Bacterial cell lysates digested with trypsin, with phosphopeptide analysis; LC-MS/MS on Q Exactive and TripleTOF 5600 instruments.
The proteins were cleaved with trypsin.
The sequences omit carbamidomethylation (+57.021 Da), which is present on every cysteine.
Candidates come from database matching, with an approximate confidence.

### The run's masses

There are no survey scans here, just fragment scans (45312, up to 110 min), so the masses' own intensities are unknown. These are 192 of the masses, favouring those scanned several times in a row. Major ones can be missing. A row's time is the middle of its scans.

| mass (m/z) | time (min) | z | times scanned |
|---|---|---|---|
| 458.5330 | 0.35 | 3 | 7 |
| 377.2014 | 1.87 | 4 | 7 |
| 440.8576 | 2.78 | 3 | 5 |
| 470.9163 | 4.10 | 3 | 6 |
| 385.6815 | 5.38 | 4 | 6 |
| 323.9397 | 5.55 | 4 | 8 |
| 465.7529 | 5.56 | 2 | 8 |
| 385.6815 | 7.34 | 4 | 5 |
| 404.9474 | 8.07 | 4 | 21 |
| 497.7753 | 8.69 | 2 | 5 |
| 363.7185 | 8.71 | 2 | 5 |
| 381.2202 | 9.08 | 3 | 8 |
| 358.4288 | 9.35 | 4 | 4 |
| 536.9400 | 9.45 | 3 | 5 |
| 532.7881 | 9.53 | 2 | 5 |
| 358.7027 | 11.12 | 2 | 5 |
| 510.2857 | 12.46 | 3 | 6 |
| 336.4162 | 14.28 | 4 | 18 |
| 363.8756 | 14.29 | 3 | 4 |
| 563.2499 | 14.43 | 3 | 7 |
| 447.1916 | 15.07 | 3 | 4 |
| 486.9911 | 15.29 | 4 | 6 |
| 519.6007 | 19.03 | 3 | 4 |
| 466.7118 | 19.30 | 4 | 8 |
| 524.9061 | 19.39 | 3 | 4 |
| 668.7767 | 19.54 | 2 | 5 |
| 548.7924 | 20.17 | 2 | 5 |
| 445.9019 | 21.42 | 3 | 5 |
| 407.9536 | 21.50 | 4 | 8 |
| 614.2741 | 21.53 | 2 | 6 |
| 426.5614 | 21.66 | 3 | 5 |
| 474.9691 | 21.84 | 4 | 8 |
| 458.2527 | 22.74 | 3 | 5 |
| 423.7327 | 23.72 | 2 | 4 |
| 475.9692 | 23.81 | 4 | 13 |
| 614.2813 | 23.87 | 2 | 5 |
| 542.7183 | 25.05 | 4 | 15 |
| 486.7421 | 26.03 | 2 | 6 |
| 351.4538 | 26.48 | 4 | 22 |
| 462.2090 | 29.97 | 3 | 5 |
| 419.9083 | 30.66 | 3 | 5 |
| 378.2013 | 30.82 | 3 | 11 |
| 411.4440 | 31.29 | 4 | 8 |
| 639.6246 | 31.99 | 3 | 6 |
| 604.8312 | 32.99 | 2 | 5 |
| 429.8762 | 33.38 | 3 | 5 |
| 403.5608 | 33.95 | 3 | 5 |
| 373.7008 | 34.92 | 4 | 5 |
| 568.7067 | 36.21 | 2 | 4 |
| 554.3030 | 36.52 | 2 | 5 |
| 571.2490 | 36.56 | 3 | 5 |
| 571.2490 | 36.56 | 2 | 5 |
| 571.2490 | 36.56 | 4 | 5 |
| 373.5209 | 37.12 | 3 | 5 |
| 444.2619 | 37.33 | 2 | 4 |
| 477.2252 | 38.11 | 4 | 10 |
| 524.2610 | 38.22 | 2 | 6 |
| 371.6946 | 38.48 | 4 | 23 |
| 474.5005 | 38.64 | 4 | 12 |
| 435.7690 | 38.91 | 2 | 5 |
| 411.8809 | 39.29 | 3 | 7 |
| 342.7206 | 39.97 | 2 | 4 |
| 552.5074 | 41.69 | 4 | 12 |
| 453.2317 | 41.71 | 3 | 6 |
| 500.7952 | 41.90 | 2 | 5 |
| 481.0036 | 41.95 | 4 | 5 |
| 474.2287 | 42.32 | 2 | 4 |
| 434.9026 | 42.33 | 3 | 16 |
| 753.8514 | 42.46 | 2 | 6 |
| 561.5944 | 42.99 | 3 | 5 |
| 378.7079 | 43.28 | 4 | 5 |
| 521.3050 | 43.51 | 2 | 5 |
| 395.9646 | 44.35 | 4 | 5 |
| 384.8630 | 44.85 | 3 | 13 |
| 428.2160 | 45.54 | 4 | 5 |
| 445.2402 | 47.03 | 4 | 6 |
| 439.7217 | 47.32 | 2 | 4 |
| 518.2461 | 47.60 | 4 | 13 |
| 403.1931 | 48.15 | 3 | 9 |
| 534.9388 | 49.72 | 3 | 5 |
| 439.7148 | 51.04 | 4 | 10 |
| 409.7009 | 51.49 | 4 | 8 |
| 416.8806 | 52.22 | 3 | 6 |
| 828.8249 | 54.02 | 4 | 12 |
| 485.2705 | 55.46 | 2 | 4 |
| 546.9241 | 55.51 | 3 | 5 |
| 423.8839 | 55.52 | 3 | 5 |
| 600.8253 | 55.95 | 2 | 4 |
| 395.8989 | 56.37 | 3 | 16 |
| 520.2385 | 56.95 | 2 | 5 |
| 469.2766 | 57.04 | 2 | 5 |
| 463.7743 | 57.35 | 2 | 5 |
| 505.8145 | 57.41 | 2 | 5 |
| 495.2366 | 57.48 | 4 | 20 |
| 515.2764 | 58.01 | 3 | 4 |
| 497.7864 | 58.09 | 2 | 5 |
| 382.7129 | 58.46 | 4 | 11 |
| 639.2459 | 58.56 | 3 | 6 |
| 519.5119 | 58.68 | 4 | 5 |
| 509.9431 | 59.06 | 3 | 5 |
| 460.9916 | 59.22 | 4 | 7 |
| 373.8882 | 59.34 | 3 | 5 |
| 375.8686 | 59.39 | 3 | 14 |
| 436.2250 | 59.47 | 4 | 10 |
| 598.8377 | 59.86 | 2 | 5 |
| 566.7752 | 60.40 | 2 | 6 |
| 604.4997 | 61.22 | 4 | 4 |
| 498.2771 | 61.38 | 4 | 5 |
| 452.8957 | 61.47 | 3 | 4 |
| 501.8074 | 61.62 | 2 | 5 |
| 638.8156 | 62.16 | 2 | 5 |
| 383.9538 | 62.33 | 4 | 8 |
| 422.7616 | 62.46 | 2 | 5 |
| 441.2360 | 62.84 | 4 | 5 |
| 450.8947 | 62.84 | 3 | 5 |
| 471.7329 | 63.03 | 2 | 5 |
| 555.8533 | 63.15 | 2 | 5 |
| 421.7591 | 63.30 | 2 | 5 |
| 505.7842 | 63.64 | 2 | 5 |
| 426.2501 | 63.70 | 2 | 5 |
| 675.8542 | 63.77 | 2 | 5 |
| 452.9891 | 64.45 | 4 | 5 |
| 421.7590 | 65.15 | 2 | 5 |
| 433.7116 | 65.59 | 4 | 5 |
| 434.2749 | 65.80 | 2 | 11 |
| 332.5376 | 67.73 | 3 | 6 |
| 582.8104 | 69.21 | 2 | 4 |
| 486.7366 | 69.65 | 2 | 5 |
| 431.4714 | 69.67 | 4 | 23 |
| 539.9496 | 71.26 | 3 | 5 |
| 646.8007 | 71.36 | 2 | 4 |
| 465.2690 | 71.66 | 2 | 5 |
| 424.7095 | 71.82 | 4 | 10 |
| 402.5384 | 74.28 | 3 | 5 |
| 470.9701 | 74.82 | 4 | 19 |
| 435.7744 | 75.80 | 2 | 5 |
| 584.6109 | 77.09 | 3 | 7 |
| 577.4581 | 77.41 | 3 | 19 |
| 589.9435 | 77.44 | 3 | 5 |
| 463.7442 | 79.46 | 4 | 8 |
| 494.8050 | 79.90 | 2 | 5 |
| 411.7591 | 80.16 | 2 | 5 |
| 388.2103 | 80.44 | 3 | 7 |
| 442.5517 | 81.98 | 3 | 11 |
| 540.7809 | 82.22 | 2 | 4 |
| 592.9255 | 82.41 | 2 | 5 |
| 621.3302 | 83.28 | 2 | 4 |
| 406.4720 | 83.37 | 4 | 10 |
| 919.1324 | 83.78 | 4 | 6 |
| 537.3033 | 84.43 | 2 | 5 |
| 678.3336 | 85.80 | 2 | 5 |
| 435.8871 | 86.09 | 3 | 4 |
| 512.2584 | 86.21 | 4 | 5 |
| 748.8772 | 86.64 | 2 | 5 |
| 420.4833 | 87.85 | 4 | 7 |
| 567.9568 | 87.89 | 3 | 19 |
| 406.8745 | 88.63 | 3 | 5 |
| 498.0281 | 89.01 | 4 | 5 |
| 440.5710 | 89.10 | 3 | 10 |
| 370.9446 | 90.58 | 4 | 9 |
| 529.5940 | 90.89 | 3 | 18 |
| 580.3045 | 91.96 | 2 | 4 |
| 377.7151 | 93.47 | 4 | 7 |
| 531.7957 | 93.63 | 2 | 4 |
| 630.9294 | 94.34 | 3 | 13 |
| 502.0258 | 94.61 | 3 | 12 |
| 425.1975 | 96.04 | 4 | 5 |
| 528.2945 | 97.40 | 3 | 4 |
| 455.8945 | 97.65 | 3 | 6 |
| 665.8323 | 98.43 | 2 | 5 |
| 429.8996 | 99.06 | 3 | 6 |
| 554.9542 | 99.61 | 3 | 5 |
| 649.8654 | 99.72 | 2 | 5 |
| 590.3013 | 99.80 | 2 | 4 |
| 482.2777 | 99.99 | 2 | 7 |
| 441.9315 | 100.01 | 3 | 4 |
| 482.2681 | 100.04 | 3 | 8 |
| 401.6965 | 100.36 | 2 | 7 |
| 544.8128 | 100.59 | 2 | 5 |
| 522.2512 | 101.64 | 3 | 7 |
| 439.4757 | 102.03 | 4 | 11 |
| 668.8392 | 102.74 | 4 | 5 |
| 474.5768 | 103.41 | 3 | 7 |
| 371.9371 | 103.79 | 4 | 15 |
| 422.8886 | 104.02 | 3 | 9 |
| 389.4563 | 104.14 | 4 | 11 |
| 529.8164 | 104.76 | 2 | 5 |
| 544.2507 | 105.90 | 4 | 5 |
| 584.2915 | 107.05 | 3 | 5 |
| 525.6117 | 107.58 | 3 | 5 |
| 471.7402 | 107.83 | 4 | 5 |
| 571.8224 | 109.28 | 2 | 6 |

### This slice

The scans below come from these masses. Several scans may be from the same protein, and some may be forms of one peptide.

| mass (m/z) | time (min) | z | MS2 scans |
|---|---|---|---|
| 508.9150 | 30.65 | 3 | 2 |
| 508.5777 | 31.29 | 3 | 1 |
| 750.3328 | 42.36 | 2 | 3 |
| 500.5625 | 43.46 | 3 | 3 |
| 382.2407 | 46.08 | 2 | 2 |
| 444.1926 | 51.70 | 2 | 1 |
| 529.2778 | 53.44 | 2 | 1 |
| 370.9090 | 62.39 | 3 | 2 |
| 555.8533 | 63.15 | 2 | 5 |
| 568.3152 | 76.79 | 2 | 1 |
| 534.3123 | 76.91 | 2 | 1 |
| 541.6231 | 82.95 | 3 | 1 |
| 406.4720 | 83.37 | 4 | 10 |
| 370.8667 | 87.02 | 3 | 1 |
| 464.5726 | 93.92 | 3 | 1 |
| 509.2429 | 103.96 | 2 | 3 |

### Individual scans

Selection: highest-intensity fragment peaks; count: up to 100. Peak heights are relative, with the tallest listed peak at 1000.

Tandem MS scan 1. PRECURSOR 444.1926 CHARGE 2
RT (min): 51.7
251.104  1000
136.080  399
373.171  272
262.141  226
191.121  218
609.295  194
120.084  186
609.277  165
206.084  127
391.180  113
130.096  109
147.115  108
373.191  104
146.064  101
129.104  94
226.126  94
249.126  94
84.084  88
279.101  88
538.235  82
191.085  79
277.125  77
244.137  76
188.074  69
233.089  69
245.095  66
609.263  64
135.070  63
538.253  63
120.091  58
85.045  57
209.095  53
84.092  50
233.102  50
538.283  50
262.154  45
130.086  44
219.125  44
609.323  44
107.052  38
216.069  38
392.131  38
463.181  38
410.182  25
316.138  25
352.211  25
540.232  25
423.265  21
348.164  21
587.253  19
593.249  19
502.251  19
Identified fragments: 147.115: y1+ | 262.141: y2+ | 391.180: y3+ | 538.253: y4+ | 609.295: y5+ | 279.101: b2+ | 129.104: y1-H2O+ | 130.086: y1-NH3+ | 373.171: y3-H2O+ | 251.104: a2+ | 120.084: immonium F
Ranked matches: {"DYAFEDK": 0.98}

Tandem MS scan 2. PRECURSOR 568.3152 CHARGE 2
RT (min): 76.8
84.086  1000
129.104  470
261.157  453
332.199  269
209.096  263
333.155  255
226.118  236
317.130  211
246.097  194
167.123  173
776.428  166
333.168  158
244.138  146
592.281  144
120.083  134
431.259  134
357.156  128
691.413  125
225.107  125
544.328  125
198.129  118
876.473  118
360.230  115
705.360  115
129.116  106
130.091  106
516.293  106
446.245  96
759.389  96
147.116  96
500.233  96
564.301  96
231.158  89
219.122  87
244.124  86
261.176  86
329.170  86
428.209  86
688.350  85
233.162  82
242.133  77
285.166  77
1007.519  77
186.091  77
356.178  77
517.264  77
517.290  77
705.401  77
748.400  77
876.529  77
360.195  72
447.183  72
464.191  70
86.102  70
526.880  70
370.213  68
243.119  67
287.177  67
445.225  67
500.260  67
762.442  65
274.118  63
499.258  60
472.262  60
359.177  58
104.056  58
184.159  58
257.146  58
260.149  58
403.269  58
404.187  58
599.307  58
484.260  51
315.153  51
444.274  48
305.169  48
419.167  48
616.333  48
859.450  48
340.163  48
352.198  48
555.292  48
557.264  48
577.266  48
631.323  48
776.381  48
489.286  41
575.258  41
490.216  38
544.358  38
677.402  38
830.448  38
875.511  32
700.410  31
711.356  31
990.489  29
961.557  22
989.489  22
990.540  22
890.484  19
Identified fragments: 261.157: y2+ | 360.230: y3+ | 431.259: y4+ | 691.413: y6+ | 762.442: y7+ | 1007.519: y9+ | 445.225: b4+ | 592.281: b5+ | 990.489: y9-NH3+ | 242.133: b2-H2O+ | 243.119: b2-NH3+ | 356.178: b3-H2O+ | 357.156: b3-NH3+ | 575.258: b5-NH3+ | 688.350: b6-NH3+ | 759.389: b7-NH3+ | 120.083: immonium F
Ranked matches: {"KMNAFLAVNK": 0.99}

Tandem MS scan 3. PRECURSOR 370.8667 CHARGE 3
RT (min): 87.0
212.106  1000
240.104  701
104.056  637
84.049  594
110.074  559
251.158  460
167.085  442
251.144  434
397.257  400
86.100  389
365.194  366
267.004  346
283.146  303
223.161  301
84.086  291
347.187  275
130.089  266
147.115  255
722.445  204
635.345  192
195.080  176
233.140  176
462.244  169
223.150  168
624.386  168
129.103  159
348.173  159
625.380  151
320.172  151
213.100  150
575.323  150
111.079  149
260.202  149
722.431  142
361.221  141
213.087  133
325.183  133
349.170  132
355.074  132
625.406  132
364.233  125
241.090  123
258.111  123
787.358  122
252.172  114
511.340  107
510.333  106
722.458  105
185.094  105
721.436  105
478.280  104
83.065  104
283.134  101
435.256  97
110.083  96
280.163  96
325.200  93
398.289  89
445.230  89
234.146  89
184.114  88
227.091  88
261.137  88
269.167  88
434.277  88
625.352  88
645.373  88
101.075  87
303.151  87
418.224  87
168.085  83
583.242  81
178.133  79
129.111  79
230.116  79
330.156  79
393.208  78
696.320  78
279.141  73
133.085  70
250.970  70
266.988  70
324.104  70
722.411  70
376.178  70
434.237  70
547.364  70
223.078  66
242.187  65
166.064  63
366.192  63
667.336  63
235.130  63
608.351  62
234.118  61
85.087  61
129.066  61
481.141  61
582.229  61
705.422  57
Identified fragments: 147.115: y1+ | 260.202: y2+ | 397.257: y3+ | 510.333: y4+ | 624.386: y5+ | 721.436: y6+ | 361.221: y6++ | 258.111: b2+ | 129.103: y1-H2O+ | 242.187: y2-H2O+ | 418.224: y7-NH3++ | 582.229: b5-H2O+ | 230.116: a2+ | 110.074: immonium H | 111.079: immonium H isotope | 511.340: y4+ isotope | 722.445: y6+ isotope
Ranked matches: {"QEMPNLHLK isolated at M+1": 0.90}

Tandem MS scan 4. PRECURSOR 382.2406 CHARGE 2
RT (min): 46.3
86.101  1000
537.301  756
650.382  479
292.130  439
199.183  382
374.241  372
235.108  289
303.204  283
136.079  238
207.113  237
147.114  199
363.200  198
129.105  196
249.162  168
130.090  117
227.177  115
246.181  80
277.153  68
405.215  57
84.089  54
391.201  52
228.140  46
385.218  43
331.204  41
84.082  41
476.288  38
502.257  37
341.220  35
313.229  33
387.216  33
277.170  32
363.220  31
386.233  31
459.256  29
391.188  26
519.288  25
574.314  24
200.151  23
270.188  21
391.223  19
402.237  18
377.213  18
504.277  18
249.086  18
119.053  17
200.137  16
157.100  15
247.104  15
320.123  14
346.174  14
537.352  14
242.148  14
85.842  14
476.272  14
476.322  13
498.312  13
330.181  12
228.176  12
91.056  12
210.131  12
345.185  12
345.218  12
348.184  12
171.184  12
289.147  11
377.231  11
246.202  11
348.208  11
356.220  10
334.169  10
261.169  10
Identified fragments: 147.114: y1+ | 246.181: y2+ | 303.204: y3+ | 374.241: y4+ | 537.301: y5+ | 650.382: y6+ | 227.177: b2+ | 199.183: a2+ | 207.113: int. YA-CO | 235.108: int. YA | 249.162: int. LY-CO | 277.153: int. LY | 292.130: int. YAG | 391.201: int. YAGV | 405.215: int. LYAG | 84.082: immonium K-NH3 | 136.079: immonium Y
Ranked matches: {"ILYAGVK": 0.99}

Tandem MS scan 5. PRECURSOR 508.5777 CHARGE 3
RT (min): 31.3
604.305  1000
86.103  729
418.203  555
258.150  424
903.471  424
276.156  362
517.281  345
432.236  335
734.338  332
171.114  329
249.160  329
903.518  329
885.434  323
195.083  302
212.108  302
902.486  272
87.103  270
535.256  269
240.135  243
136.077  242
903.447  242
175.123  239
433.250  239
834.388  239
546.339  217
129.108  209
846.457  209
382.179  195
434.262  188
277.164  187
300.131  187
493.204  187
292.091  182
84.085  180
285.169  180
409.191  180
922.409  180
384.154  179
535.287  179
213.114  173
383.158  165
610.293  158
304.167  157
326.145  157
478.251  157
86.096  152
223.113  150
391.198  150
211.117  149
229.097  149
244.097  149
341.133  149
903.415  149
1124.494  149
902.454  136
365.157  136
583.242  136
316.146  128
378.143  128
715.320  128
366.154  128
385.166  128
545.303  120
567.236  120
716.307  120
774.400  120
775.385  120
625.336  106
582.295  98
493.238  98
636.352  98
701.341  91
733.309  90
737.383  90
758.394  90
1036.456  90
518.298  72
Identified fragments: 304.167: y2+ | 418.203: y3+ | 517.281: y4+ | 604.305: y5+ | 834.388: y7+ | 1036.456: y9+ | 391.198: b3+ | 716.307: y6-NH3+ | 409.191: y7-NH3++ | 903.415: y8-H2O+ | 249.160: a2+ | 86.096: immonium L/I | 136.077: immonium Y
Ranked matches: {"IYNPDSTESVNER": 0.85}

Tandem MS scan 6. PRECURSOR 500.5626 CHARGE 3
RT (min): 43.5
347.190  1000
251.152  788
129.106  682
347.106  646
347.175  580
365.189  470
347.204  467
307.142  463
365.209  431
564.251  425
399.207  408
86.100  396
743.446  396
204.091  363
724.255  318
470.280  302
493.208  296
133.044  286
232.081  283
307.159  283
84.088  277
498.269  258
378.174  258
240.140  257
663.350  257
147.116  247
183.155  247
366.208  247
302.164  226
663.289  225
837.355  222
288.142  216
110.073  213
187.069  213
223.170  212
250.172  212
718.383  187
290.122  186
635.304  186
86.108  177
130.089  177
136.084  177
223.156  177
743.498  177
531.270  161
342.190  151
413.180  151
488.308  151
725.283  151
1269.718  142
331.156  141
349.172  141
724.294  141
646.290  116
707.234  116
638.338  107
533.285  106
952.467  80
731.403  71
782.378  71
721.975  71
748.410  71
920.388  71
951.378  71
Identified fragments: 147.116: y1+ | 307.142: y2+ | 378.174: y3+ | 493.208: y4+ | 564.251: y5+ | 837.355: y7+ | 251.152: b2+ | 365.189: b3+ | 290.122: y2-NH3+ | 531.270: b5-H2O+ | 646.290: b6-NH3+ | 223.156: a2+ | 413.180: int. NPSN | 110.073: immonium H | 133.044: immonium C(cam)
Ranked matches: {"HLNPSNICADACK": 0.99}

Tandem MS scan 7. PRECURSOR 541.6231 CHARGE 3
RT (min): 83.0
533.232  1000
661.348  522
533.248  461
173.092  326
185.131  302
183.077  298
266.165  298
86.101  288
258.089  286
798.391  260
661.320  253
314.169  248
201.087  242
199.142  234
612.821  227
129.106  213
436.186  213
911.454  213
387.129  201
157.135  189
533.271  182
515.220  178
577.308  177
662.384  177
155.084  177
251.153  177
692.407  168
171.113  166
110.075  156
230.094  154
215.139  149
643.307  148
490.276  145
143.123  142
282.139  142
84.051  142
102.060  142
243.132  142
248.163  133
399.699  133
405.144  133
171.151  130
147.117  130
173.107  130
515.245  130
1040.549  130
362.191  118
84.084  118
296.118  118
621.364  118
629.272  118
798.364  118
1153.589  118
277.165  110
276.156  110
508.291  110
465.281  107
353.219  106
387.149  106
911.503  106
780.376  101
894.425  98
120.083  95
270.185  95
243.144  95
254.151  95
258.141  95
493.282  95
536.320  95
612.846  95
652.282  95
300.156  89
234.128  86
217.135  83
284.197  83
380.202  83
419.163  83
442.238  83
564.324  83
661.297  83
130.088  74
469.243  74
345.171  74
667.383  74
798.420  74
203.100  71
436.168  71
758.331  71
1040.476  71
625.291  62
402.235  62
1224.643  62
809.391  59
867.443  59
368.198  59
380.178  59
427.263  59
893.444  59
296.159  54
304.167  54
Identified fragments: 276.156: y2+ | 436.186: y3+ | 533.232: y4+ | 798.391: y6+ | 399.699: y6++ | 1153.589: y9+ | 577.308: y9++ | 1224.643: y10+ | 612.821: y10++ | 201.087: b2+ | 300.156: b3+ | 130.088: y1-NH3+ | 258.141: y2-H2O+ | 419.163: y3-NH3+ | 515.220: y4-H2O+ | 780.376: y6-H2O+ | 183.077: b2-H2O+ | 282.139: b3-H2O+ | 173.092: a2+ | 284.197: int. VAL | 296.159: int. ALE-H2O | 314.169: int. ALE | 508.291: int. ELHK
Ranked matches: {"EAVVALELHKPCEK": 0.99}

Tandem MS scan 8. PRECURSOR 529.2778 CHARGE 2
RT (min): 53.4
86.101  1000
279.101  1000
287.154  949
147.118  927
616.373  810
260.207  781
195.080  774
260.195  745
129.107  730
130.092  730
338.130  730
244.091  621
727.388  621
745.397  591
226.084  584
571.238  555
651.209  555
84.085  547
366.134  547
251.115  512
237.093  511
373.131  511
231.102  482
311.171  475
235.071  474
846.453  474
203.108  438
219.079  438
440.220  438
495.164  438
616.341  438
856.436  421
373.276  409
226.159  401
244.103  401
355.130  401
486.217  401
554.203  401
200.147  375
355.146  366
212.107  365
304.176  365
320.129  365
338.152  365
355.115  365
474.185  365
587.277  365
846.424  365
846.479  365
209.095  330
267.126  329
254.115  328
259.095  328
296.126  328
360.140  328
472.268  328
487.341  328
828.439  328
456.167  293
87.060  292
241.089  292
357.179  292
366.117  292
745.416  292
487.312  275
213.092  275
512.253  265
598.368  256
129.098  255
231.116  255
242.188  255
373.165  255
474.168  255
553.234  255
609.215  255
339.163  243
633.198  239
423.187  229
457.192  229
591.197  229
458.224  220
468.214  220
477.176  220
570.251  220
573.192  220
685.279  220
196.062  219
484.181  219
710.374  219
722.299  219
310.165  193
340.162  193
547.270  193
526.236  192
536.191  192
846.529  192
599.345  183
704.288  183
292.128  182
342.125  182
Identified fragments: 260.195: y2+ | 373.276: y3+ | 616.373: y5+ | 745.416: y6+ | 846.453: y7+ | 212.107: b2+ | 571.238: b5+ | 685.279: b6+ | 242.188: y2-H2O+ | 598.368: y5-H2O+ | 599.345: y5-NH3+ | 727.388: y6-H2O+ | 828.439: y7-H2O+ | 195.080: b2-NH3+ | 296.126: b3-NH3+ | 553.234: b5-H2O+ | 554.203: b5-NH3+
Ranked matches: {"NPTEENILK": 0.99}

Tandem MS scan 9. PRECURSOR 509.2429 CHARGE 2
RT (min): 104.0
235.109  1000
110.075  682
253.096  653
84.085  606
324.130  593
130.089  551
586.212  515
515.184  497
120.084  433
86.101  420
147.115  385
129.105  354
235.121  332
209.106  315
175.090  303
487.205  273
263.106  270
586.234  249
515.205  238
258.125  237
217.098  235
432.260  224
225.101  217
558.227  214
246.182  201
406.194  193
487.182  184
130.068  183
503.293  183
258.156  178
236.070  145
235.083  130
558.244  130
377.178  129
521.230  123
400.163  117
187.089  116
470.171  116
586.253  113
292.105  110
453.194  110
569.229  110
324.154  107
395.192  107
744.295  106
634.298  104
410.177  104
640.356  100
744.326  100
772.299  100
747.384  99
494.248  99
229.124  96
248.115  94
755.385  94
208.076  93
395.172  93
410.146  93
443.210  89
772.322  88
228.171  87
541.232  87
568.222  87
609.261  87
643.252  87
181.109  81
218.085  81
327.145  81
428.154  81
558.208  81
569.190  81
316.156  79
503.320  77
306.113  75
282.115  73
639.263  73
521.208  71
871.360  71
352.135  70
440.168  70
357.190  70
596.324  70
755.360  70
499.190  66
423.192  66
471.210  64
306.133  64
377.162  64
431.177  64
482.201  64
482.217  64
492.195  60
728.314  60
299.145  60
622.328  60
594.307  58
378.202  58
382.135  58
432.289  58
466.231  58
Identified fragments: 147.115: y1+ | 246.182: y2+ | 432.260: y3+ | 503.293: y4+ | 640.356: y5+ | 755.385: y6+ | 378.202: y6++ | 263.106: b2+ | 515.184: b4+ | 586.234: b5+ | 772.299: b6+ | 871.360: b7+ | 228.171: y2-H2O+ | 443.210: y7-NH3++ | 568.222: b5-H2O+ | 235.109: a2+ | 558.227: a5+ | 324.130: int. DHA | 357.190: int. AWV | 400.163: int. FDH | 494.248: int. HAWV | 120.084: immonium F
Ranked matches: {"DFDHAWVK": 0.99}

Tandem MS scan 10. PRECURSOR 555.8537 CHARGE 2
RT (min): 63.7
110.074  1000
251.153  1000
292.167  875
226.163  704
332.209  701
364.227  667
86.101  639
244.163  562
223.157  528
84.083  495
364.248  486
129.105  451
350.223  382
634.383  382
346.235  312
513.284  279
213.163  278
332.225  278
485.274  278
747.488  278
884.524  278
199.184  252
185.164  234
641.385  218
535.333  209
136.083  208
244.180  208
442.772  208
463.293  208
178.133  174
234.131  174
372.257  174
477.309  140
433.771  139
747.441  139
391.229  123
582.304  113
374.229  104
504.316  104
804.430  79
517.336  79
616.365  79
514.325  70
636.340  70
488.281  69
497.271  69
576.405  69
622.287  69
Identified fragments: 244.163: y2+ | 372.257: y3+ | 535.333: y4+ | 634.383: y5+ | 747.488: y6+ | 884.524: y7+ | 442.772: y7++ | 364.227: b3+ | 477.309: b4+ | 199.184: a2+ | 391.229: int. VYK | 488.281: int. VYKP | 504.316: int. LVYK | 110.074: immonium H
Ranked matches: {"LIHLVYKPK": 0.99}

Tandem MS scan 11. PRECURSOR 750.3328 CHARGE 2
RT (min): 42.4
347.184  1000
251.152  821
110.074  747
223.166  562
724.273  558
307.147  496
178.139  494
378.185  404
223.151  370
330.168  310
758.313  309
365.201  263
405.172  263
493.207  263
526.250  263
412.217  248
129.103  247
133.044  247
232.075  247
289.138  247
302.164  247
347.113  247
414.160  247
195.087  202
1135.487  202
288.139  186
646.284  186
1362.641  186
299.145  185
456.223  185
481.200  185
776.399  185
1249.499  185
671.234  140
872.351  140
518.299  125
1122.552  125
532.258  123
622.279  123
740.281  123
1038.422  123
Same neutral mass as scan 6, at another charge. Shared peaks include scan 6's b2+, y2+ and y4+.
Identified fragments: 307.147: y2+ | 378.185: y3+ | 493.207: y4+ | 724.273: y6+ | 1038.422: y9+ | 1135.487: y10+ | 1362.641: y12+ | 251.152: b2+ | 776.399: b7+ | 129.103: y1-H2O+ | 347.184: b3-H2O+ | 532.258: b5-NH3+ | 646.284: b6-NH3+ | 412.217: int. LNPS | 133.044: immonium C(cam)
Ranked matches: {"HLNPSNICADACK": 0.99}

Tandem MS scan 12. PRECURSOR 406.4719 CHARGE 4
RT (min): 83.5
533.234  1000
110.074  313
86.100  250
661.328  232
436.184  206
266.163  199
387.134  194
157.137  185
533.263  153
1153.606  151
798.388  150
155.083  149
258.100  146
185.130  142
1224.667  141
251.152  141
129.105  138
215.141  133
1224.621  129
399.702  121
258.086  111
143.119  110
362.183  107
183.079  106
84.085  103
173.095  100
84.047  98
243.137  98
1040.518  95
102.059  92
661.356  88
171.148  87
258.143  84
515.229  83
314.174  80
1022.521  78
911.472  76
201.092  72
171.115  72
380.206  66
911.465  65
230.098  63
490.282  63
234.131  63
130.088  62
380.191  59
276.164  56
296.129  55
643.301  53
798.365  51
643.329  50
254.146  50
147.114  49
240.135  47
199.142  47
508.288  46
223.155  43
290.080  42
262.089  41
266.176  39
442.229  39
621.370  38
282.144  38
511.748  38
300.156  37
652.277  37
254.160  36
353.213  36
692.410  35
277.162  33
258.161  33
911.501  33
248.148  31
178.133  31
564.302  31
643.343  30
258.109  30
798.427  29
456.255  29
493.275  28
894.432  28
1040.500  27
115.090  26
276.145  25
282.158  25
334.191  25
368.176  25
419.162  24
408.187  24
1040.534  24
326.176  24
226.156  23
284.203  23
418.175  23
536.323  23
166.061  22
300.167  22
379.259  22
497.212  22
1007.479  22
Same neutral mass as scan 7, in a different charge state. Shared peaks include that scan's b3+, y3+, y4+, y6+, y6++, y9+ and y10+.
Identified fragments: 147.114: y1+ | 436.184: y3+ | 533.234: y4+ | 661.328: y5+ | 798.388: y6+ | 399.702: y6++ | 911.472: y7+ | 1040.518: y8+ | 1153.606: y9+ | 1224.621: y10+ | 300.156: b3+ | 130.088: y1-NH3+ | 258.143: y2-H2O+ | 418.175: y3-H2O+ | 419.162: y3-NH3+ | 515.229: y4-H2O+ | 643.329: y5-H2O+ | 1022.521: y8-H2O+ | 511.748: y8-H2O++ | 183.079: b2-H2O+ | 282.144: b3-H2O+ | 173.095: a2+ | 362.183: int. ELH-H2O | 380.191: int. ELH | 387.134: int. PCE | 493.275: int. LELH | 508.288: int. ELHK
Ranked matches: {"EAVVALELHKPCEK": 0.99}

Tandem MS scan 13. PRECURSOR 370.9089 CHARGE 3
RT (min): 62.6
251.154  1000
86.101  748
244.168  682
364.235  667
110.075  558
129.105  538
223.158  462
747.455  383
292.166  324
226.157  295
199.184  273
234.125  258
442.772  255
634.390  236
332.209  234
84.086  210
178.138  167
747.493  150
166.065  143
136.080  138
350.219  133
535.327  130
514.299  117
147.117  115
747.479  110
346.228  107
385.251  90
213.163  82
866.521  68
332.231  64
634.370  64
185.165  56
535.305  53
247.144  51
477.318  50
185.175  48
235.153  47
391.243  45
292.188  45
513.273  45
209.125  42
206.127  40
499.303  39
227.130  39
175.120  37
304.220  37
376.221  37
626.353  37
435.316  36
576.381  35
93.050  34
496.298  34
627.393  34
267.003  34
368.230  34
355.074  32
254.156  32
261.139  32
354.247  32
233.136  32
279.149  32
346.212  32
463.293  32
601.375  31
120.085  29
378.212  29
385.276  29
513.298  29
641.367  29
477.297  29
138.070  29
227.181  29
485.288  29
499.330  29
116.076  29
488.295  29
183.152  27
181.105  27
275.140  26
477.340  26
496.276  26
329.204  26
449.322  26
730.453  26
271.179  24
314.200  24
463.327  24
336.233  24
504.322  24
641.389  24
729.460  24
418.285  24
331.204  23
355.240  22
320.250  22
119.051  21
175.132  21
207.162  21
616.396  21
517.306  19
The same neutral mass as scan 10, in a different charge state. Shared peaks include that scan's b3+, b4+, y2+, y4+, y5+, y6+ and y7++.
Identified fragments: 244.168: y2+ | 535.327: y4+ | 634.390: y5+ | 747.479: y6+ | 442.772: y7++ | 364.235: b3+ | 477.318: b4+ | 576.381: b5+ | 226.157: y2-H2O+ | 355.240: y3-NH3+ | 730.453: y6-NH3+ | 346.228: b3-H2O+ | 199.184: a2+ | 336.233: a3+ | 449.322: a4+ | 350.219: int. HLV | 376.221: int. LVY | 504.322: int. LVYK
Ranked matches: {"LIHLVYKPK": 0.99}

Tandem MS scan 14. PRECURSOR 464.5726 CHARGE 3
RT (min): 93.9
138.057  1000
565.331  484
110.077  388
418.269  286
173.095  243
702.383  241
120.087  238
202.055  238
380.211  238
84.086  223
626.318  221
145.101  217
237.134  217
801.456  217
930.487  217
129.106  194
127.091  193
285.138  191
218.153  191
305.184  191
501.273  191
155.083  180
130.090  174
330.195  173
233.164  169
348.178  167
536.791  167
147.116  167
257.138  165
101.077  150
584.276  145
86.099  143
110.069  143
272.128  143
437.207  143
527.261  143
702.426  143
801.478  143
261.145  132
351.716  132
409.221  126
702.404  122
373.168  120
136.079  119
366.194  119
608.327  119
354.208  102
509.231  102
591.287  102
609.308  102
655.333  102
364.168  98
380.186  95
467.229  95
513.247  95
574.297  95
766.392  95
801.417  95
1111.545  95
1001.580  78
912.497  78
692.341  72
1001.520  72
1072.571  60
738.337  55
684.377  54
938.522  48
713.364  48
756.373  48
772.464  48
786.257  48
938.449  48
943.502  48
Identified fragments: 218.153: y2+ | 305.184: y3+ | 418.269: y4+ | 565.331: y5+ | 702.404: y6+ | 801.456: y7+ | 930.487: y8+ | 501.273: y9++ | 1072.571: y10+ | 536.791: y10++ | 684.377: y6-H2O+ | 912.497: y8-H2O+ | 373.168: int. TAAE | 513.247: int. EVHF | 86.099: immonium L/I | 110.069: immonium H
Ranked matches: {"AM(ox)TAAEVHFLSAK": 0.99}

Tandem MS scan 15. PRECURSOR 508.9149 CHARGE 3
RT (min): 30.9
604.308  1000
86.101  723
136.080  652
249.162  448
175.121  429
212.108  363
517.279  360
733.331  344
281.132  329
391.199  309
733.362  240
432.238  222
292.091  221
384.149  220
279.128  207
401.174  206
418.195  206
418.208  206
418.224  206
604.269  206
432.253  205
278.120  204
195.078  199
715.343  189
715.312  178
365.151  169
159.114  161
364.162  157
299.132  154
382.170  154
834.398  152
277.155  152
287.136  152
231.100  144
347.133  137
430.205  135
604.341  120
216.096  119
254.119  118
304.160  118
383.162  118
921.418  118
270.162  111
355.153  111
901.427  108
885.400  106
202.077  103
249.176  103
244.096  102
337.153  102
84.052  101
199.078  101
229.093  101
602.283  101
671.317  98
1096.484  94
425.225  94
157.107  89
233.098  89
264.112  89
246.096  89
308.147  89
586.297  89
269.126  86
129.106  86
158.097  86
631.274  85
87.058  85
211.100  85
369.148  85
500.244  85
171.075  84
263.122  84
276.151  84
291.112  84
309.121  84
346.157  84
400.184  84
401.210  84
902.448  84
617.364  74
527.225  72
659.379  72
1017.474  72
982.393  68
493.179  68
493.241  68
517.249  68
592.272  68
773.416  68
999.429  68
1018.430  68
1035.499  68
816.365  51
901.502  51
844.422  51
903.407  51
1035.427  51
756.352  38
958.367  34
Identified fragments: 175.121: y1+ | 304.160: y2+ | 418.208: y3+ | 517.279: y4+ | 604.308: y5+ | 834.398: y7+ | 921.418: y8+ | 277.155: b2+ | 391.199: b3+ | 602.283: b5+ | 157.107: y1-H2O+ | 287.136: y2-NH3+ | 401.174: y3-NH3+ | 500.244: y4-NH3+ | 586.297: y5-H2O+ | 715.343: y6-H2O+ | 903.407: y8-H2O+ | 1017.474: y9-H2O+ | 1018.430: y9-NH3+ | 671.317: b6-H2O+ | 249.162: a2+ | 400.184: int. PNST
Ranked matches: {"IYNPNSTESVNER isolated at M+2": 0.98}

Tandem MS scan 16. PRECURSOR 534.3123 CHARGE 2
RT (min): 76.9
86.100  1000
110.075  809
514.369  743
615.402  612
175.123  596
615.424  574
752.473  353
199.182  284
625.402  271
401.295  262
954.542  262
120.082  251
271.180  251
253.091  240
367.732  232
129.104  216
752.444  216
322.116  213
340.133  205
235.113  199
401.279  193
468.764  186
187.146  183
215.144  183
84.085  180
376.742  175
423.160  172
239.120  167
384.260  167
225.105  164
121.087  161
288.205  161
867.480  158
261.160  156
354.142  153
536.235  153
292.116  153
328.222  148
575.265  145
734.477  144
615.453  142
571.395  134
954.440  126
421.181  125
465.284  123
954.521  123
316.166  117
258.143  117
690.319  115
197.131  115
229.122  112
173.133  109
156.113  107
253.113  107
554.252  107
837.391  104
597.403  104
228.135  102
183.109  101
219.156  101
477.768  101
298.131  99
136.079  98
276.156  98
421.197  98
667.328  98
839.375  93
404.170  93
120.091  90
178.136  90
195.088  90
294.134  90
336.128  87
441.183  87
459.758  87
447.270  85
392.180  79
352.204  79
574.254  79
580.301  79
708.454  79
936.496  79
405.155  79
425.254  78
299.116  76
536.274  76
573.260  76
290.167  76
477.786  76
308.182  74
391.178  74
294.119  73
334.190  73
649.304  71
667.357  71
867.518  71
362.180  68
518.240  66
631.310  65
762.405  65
Identified fragments: 288.205: y2+ | 401.295: y3+ | 514.369: y4+ | 615.424: y5+ | 752.473: y6+ | 376.742: y6++ | 867.518: y7+ | 954.542: y8+ | 477.768: y8++ | 554.252: b5+ | 667.328: b6+ | 271.180: y2-NH3+ | 384.260: y3-NH3+ | 597.403: y5-H2O+ | 734.477: y6-H2O+ | 367.732: y6-H2O++ | 425.254: y7-H2O++ | 468.764: y8-H2O++ | 183.109: b2-H2O+ | 762.405: b7-H2O+ | 328.222: int. TLL | 336.128: int. DHT-H2O | 354.142: int. DHT | 465.284: int. HTLL
Ranked matches: {"ISDHTLLIR": 0.99}

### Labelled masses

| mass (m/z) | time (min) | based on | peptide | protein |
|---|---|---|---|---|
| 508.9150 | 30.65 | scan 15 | IYNPNSTESVNER isolated at M+2 | nrdB |
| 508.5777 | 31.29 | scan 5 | IYNPDSTESVNER | nrdB (or a close relative) |
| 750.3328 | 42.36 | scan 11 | HLNPSNICADACK | mqnE |
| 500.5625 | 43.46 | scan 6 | HLNPSNICADACK | mqnE |
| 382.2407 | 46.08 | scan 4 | ILYAGVK | pepA |
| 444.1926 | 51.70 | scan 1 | DYAFEDK | glmS (or a close relative) |
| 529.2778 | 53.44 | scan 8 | NPTEENILK | nrdB |
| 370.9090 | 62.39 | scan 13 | LIHLVYKPK | pepA |
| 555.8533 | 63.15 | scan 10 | LIHLVYKPK | pepA |
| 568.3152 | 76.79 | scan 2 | KMNAFLAVNK | pepA |
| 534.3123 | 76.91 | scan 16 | ISDHTLLIR | glmS |
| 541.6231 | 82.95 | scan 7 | EAVVALELHKPCEK | a variant or close relative of pepA |
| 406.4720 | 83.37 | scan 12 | EAVVALELHKPCEK | a variant or close relative of pepA |
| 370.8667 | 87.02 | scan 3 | QEMPNLHLK isolated at M+1 | mqnE |
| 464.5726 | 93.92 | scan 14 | AM(ox)TAAEVHFLSAK | mqnE |
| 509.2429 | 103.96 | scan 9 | DFDHAWVK | a variant or close relative of pepA |

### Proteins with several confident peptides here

- Scans 1 and 16: 2 peptides of Glutamine--fructose-6-phosphate aminotransferase [isomerizing] (glmS, Q9ZJ94). These scans cover residues 231-237 and 375-383 of its 597 residues. 1 of the peptides could also come from a close relative.
- Scans 2, 4, 7, 9, 10, 12 and 13: 5 peptides of Cytosol aminopeptidase (pepA, O25294) or of its close relatives.
- Scans 3, 6, 11 and 14: 3 peptides of Aminodeoxyfutalosine synthase (mqnE, A0AAE7TSM8). These scans cover residues 52-64 and 124-145 of its 360 residues.
- Scans 5, 8 and 15: 3 peptides of Ribonucleoside-diphosphate reductase subunit beta (nrdB, P55983). These scans cover residues 8-20 and 168-176 of its 341 residues. 1 of the peptides could also come from a close relative.